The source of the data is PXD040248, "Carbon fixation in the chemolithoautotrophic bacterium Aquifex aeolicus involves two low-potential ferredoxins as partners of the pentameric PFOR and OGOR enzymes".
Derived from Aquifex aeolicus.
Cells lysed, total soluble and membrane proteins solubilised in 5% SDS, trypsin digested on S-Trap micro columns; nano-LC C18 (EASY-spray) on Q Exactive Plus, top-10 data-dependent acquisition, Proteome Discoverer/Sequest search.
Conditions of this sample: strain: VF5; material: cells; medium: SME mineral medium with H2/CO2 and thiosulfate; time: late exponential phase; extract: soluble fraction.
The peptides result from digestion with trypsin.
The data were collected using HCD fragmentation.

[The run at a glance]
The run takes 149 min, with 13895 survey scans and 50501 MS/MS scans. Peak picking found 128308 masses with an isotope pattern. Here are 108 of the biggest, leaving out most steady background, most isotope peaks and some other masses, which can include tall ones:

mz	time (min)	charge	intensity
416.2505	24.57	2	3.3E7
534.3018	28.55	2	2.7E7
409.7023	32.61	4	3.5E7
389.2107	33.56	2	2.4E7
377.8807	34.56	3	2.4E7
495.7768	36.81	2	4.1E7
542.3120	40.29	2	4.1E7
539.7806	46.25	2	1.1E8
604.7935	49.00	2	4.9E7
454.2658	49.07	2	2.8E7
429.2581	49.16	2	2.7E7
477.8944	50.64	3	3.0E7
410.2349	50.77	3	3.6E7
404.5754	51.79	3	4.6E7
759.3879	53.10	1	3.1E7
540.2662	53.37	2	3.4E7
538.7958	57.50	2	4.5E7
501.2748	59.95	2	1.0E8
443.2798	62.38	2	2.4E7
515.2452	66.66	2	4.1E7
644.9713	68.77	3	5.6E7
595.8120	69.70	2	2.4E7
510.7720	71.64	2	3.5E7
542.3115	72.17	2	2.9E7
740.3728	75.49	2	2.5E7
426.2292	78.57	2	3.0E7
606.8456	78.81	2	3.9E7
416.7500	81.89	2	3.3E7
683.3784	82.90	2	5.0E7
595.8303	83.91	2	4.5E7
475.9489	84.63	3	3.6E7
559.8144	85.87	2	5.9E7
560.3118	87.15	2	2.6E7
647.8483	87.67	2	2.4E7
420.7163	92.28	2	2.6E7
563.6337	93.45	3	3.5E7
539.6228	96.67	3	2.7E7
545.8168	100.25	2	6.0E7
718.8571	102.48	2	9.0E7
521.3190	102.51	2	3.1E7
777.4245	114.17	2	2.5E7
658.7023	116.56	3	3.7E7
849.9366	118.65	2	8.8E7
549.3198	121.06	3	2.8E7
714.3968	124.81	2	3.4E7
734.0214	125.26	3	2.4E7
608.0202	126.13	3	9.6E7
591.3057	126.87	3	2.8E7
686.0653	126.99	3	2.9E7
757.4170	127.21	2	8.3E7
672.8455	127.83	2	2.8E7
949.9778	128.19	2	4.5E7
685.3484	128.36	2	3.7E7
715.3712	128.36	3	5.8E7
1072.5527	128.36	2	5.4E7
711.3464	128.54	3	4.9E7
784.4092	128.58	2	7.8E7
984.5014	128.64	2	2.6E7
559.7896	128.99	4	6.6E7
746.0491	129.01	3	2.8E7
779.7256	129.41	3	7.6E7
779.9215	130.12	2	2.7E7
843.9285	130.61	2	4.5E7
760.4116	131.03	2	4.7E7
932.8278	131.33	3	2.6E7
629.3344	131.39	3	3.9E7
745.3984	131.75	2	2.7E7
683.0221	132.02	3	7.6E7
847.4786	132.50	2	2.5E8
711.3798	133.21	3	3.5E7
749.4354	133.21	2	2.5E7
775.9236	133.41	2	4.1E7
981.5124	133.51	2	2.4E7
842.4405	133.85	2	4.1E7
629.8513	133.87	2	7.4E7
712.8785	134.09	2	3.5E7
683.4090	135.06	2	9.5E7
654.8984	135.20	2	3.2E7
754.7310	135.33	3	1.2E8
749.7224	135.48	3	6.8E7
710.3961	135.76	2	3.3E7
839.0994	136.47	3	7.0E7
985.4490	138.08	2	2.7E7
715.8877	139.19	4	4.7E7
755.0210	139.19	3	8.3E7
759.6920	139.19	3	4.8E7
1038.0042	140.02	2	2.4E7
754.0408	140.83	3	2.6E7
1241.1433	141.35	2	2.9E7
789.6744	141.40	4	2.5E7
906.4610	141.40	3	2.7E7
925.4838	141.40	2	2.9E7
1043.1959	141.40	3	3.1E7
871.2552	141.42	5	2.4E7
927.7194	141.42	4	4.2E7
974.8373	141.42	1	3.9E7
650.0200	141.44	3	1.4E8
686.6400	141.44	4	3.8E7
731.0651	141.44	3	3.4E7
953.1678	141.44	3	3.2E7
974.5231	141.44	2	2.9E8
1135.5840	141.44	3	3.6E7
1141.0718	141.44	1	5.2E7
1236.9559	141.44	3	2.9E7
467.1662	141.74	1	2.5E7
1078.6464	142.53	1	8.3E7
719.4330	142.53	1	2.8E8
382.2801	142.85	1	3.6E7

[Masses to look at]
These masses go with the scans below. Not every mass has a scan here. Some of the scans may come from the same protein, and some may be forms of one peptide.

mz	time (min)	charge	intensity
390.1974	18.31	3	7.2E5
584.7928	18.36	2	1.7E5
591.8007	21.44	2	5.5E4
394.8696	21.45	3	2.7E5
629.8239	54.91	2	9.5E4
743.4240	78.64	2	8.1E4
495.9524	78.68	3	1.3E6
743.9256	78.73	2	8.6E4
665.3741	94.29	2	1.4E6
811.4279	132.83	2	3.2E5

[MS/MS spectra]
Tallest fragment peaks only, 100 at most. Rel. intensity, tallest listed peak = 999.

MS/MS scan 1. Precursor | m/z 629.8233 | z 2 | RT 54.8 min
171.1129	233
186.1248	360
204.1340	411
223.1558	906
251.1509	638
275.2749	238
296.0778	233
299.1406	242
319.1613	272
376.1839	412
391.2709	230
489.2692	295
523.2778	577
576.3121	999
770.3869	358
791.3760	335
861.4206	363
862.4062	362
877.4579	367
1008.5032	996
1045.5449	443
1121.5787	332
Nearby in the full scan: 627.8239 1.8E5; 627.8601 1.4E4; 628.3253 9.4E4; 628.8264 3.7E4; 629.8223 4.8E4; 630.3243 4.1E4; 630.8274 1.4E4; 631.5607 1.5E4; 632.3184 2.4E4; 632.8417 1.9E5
Peak assignments: none
Peptide: no peptide assigned

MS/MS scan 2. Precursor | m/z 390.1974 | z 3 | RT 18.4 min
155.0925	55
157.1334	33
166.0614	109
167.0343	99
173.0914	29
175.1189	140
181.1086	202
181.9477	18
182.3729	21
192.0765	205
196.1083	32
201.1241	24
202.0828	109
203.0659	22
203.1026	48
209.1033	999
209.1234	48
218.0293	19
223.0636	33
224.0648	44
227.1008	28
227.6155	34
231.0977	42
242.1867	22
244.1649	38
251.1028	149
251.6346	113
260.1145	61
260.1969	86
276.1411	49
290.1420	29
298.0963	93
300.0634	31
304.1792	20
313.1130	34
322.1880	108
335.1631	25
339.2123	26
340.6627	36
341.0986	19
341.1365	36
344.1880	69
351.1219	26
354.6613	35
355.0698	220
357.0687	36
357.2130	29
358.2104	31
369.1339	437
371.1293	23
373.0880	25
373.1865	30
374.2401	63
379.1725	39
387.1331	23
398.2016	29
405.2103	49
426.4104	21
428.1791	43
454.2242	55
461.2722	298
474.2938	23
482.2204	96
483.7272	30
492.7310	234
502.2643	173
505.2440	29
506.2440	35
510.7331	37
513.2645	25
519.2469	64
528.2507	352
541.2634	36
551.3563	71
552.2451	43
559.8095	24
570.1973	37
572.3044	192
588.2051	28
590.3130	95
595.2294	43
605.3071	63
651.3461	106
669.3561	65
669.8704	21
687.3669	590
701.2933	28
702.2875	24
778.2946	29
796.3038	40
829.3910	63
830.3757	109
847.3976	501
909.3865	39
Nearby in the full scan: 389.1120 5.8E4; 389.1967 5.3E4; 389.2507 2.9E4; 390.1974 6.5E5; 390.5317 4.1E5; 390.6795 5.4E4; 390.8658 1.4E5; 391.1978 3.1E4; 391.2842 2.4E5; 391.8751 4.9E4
Peak assignments:
mz,ion
687.3669,y6
847.3976,y7
369.1339,internal AHC(+57.02)
528.2507,y9(2+)
461.2722,y4
492.7310,y8(2+)
572.3044,y5-H2O
830.3757,y7-NH3
322.1880,b3
482.2204,b4
590.3130,y5
260.1969,y2
344.1880,y6(2+)
669.3561,y6-H2O
519.2469,y9-H2O(2+)
374.2401,y3
829.3910,y7-H2O
454.2242,a4
428.1791,internal PESN
909.3865,b8
541.2634,internal PESNL
354.6613,b6(2+)
157.1334,a2
483.7272,y8-H2O(2+)
357.2130,y3-NH3
290.1420,b5(2+)
387.1331,internal C(+57.02)PE
242.1867,y2-H2O
304.1792,b3-H2O
Peptide: IAHC(+57.02)PESNLK (prob. 0.99)
Protein: 5-methylthioadenosine/S-adenosylhomocysteine deaminase (mtaD, O66851)

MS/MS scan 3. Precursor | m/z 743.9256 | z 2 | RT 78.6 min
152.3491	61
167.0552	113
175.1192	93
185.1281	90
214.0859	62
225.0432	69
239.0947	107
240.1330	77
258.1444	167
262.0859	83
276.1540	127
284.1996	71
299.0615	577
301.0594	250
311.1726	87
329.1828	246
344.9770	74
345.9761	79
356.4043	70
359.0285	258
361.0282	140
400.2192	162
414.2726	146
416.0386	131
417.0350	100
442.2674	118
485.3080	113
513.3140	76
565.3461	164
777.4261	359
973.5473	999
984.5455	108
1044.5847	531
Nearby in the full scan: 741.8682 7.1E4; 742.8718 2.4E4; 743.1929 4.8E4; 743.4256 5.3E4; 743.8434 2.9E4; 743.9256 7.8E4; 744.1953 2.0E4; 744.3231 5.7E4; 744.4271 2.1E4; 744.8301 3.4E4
Peak assignments:
mz,ion
973.5473,y8
1044.5847,y9
777.4261,y6
329.1828,b4
258.1444,internal SGI
565.3461,y4
414.2726,a5
442.2674,b5
175.1192,y1
185.1281,b2
311.1726,b4-H2O
240.1330,internal SGI-H2O
Peptide: LASGIAPVPDYVKR isolated at M+1 (prob. 0.99)
Protein: 5-methylthioadenosine/S-adenosylhomocysteine deaminase (mtaD, O66851)

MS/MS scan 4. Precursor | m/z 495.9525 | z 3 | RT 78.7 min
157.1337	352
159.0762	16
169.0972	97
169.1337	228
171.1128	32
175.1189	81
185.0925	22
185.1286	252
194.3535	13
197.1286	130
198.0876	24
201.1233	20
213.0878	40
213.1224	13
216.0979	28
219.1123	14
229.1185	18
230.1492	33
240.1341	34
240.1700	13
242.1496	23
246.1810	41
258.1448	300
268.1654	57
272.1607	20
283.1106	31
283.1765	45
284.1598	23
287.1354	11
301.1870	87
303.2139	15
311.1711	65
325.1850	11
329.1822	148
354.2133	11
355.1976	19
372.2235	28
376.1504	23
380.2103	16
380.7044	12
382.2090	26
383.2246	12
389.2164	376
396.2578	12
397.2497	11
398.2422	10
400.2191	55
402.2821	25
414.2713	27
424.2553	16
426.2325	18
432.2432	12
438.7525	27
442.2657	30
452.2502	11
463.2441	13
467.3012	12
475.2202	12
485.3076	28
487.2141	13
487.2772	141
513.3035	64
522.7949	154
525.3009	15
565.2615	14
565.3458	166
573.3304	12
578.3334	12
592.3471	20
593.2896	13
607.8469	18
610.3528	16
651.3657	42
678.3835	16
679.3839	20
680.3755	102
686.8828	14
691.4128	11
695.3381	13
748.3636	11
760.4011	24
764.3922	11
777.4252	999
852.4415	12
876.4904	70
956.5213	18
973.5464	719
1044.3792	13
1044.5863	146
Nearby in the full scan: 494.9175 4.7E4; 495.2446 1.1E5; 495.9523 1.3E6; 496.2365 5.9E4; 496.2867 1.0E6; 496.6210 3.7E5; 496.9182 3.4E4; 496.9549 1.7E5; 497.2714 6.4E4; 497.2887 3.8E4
Peak assignments:
mz,ion
777.4252,y6
973.5464,y8
389.2164,y6(2+)
157.1337,a2
258.1448,internal SGI
185.1286,b2
169.1337,internal PV-CO
565.3458,y4
522.7949,y9(2+)
329.1822,b4
1044.5863,y9
487.2772,y8(2+)
197.1286,internal PV
680.3755,y5
169.0972,internal AP
301.1870,a4
175.1189,y1
876.4904,y7
311.1711,b4-H2O
513.3035,b6
268.1654,internal APV
283.1765,y4(2+)
651.3657,y12(2+)
213.0878,internal PD
240.1341,internal SGI-H2O
171.1128,internal GI
442.2657,b5
216.0979,internal ASG
485.3076,a6
438.7525,y7(2+)
414.2713,a5
402.2821,y3
198.0876,internal ASG-H2O
760.4011,y6-NH3
376.1504,internal PDY
242.1496,internal GIA
185.0925,internal PD-CO
592.3471,b7-H2O
272.1607,b3
607.8469,y11(2+)
956.5213,y8-NH3
610.3528,b7
159.0762,internal AS
380.2103,y6-H2O(2+)
424.2553,b5-H2O
303.2139,y2
686.8828,y13(2+)
380.7044,y6-NH3(2+)
475.2202,internal VPDY
691.4128,b8-H2O
Peptide: LASGIAPVPDYVKR (prob. 0.99)
Protein: 5-methylthioadenosine/S-adenosylhomocysteine deaminase (mtaD, O66851)

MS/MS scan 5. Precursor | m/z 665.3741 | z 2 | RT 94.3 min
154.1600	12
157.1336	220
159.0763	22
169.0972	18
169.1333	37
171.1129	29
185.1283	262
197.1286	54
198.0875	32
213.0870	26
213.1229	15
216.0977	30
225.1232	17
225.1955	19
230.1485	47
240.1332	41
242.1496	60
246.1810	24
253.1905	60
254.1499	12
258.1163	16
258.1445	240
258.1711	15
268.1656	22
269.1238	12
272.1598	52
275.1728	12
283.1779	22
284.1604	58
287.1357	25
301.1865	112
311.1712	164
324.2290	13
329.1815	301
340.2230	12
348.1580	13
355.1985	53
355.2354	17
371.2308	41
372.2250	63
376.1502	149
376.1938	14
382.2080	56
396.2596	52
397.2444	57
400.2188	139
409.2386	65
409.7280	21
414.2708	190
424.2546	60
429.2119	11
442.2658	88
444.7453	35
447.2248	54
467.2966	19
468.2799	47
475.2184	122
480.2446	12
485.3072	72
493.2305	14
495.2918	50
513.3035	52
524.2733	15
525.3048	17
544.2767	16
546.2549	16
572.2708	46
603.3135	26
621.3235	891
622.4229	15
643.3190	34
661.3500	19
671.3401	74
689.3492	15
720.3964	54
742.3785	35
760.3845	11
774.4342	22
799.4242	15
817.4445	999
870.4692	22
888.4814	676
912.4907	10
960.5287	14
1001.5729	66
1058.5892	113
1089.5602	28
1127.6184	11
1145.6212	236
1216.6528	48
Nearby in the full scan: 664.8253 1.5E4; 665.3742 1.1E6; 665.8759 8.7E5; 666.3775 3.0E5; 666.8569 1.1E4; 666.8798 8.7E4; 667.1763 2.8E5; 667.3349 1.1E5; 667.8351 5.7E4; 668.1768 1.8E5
Against scan 4, the neutral mass is about 156.10 Da lighter. Recurring here: scan 4's b2, b3, b4, b5 and b6. Shifted by that mass: that scan's y3 to 246.1810 (y2 here), y5 to 524.2733 (y4 here), y6 to 621.3235 (y5 here), y7 to 720.3964 (y6 here), y8 to 817.4445 (y7 here).
Peak assignments:
mz,ion
817.4445,y7
621.3235,y5
888.4814,y8
329.1815,b4
185.1283,b2
258.1445,internal SGI
1145.6212,y11
157.1336,a2
414.2708,a5
311.1712,b4-H2O
376.1502,internal PDY
400.2188,y7-H2O(2+)
475.2184,internal VPDY
1058.5892,y10
301.1865,a4
442.2658,b5
671.3401,internal PVPDYV
485.3072,a6
1001.5729,y9
424.2546,b5-H2O
242.1496,internal GIA
720.3964,y6
197.1286,internal PV
272.1598,b3
513.3035,b6
495.2918,b6-H2O
1216.6528,y12
572.2708,internal PVPDY
240.1332,internal SGI-H2O
169.1333,internal PV-CO
444.7453,y8(2+)
198.0875,internal ASG-H2O
216.0977,internal ASG
171.1129,internal GI
603.3135,y5-H2O
213.0870,internal PD
246.1810,y2
268.1656,internal APV
870.4692,y8-H2O
159.0763,internal AS
169.0972,internal AP
524.2733,y4
254.1499,b3-H2O
1127.6184,y11-H2O
Peptide: LASGIAPVPDYVK (prob. 0.99)
Protein: 5-methylthioadenosine/S-adenosylhomocysteine deaminase (mtaD, O66851)

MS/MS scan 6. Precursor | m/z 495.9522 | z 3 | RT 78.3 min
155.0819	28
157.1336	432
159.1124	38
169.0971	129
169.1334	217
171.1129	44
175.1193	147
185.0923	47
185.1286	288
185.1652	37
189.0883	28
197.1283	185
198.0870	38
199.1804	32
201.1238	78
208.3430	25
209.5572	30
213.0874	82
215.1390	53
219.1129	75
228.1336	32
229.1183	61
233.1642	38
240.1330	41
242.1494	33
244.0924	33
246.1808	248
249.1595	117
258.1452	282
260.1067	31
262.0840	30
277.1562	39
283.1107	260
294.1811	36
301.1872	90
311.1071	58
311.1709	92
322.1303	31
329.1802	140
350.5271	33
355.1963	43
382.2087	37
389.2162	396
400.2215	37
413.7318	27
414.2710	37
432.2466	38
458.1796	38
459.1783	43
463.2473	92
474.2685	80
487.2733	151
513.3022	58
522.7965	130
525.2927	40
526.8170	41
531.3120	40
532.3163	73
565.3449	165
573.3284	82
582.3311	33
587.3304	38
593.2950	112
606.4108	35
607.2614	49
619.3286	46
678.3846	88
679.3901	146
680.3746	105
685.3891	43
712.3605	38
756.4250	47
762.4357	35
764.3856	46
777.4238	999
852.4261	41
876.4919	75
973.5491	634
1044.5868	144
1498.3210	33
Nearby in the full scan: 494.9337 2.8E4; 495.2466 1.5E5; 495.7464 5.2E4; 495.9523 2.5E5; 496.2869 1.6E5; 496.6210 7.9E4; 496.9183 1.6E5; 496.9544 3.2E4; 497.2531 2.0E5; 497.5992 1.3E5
The same precursor as scan 4 and at about the same time. Shared peaks include that scan's y5, y6, y6(2+), y7, y8, y8(2+), y9 and y9(2+).
Peak assignments:
mz,ion
777.4238,y6
973.5491,y8
157.1336,a2
389.2162,y6(2+)
185.1286,b2
258.1452,internal SGI
169.1334,internal PV-CO
197.1283,internal PV
565.3449,y4
487.2733,y8(2+)
175.1193,y1
1044.5868,y9
329.1802,b4
522.7965,y9(2+)
169.0971,internal AP
680.3746,y5
311.1709,b4-H2O
301.1872,a4
213.0874,internal PD
876.4919,y7
513.3022,b6
185.0923,internal PD-CO
171.1129,internal GI
240.1330,internal SGI-H2O
294.1811,internal PVP
242.1494,internal GIA
Peptide: LASGIAPVPDYVKR (prob. 0.99)
Protein: 5-methylthioadenosine/S-adenosylhomocysteine deaminase (mtaD, O66851)

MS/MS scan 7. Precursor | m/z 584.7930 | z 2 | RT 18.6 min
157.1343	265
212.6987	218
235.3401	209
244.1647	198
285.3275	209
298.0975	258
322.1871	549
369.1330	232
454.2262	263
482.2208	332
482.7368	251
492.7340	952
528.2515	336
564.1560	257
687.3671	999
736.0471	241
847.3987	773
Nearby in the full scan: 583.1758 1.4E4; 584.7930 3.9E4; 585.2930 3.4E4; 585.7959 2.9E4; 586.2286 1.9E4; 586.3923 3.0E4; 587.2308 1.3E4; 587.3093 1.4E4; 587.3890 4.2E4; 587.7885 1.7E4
The same neutral mass as scan 2, at another charge and at about the same time. The peaks in common include scan 2's b3, b4, y6, y7, y8(2+) and y9(2+).
Peak assignments:
mz,ion
687.3671,y6
492.7340,y8(2+)
847.3987,y7
322.1871,b3
528.2515,y9(2+)
482.2208,b4
157.1343,a2
454.2262,a4
298.0975,internal HC(+57.02)
369.1330,internal AHC(+57.02)
Peptide: IAHC(+57.02)PESNLK (prob. 0.90)
Protein: 5-methylthioadenosine/S-adenosylhomocysteine deaminase (mtaD, O66851)

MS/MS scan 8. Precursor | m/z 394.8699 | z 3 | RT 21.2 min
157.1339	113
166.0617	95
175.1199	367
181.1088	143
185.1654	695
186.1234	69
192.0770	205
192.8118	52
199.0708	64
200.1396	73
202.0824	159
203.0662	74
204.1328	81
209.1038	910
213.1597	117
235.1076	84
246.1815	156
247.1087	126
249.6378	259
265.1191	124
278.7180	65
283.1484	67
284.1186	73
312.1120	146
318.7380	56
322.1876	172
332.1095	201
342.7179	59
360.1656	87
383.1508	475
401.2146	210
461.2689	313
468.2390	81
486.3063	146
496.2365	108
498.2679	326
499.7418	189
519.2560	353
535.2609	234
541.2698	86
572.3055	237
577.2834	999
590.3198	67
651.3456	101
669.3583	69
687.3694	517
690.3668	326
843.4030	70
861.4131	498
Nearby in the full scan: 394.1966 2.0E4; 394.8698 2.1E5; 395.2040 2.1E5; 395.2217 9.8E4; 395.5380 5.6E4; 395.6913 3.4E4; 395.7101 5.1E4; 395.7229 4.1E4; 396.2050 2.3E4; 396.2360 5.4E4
Compared with scan 7, this peptide measures about 14.02 Da heavier. The peaks in common include scan 7's b3 and y6. Shifted by that mass, divided by the ion's charge: that scan's b4 to 496.2365, y7 to 861.4131, y8(2+) to 499.7418, y9(2+) to 535.2609.
Peak assignments:
mz,ion
687.3694,y6
861.4131,y7
383.1508,internal AHC(+71.04)
461.2689,y4
572.3055,y5-H2O
535.2609,y9(2+)
499.7418,y8(2+)
322.1876,b3
157.1339,a2
496.2365,b4
468.2390,a4
843.4030,y7-H2O
669.3583,y6-H2O
590.3198,y5
Peptide: IAHC(+71.04)PESNLK (prob. 0.90)
Protein: 5-methylthioadenosine/S-adenosylhomocysteine deaminase (mtaD, O66851)

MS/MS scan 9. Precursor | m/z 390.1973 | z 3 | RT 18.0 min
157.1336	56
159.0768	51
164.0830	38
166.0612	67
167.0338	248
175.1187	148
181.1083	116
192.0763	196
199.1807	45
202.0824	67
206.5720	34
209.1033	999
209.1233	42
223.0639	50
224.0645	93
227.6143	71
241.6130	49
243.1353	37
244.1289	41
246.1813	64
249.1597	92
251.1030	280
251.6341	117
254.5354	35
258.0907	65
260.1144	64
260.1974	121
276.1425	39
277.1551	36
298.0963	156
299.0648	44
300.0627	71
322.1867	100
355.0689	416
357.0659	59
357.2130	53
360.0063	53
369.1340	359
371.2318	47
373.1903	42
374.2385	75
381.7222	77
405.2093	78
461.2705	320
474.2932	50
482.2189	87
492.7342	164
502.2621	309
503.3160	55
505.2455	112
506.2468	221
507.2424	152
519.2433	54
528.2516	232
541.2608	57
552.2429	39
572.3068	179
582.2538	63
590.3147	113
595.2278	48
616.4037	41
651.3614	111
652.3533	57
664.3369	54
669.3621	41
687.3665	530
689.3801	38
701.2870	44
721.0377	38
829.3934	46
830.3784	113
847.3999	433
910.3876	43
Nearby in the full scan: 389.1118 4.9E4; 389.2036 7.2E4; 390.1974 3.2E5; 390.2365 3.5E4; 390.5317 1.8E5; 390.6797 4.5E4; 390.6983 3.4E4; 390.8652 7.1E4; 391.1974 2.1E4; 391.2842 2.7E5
The same precursor as scan 2 and at about the same time. Recurring here: that scan's y2, y3, y4, y5, y6, y7, y8(2+) and y9(2+).
Peak assignments:
mz,ion
687.3665,y6
847.3999,y7
369.1340,internal AHC(+57.02)
461.2705,y4
528.2516,y9(2+)
572.3068,y5-H2O
492.7342,y8(2+)
260.1974,y2
830.3784,y7-NH3
590.3147,y5
322.1867,b3
482.2189,b4
374.2385,y3
541.2608,internal PESNL
157.1336,a2
519.2433,y9-H2O(2+)
357.2130,y3-NH3
241.6130,b4(2+)
829.3934,y7-H2O
669.3621,y6-H2O
Peptide: IAHC(+57.02)PESNLK (prob. 0.99)
Protein: 5-methylthioadenosine/S-adenosylhomocysteine deaminase (mtaD, O66851)

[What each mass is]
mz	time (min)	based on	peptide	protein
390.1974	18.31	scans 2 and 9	IAHC(+57.02)PESNLK	mtaD
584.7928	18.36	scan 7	IAHC(+57.02)PESNLK	mtaD
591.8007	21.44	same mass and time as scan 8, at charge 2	IAHC(+71.04)PESNLK	mtaD
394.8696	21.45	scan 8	IAHC(+71.04)PESNLK	mtaD
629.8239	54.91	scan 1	unassigned	-
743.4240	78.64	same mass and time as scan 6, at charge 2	LASGIAPVPDYVKR	mtaD
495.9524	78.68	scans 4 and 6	LASGIAPVPDYVKR	mtaD
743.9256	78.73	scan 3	LASGIAPVPDYVKR isolated at M+1	mtaD
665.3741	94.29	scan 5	LASGIAPVPDYVK	mtaD
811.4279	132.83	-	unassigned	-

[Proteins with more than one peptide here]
- Scans 2, 3, 4, 5, 6, 7, 8 and 9: 3 peptides of 5-methylthioadenosine/S-adenosylhomocysteine deaminase (mtaD, O66851). These scans cover residues 264-287 of its 430 residues.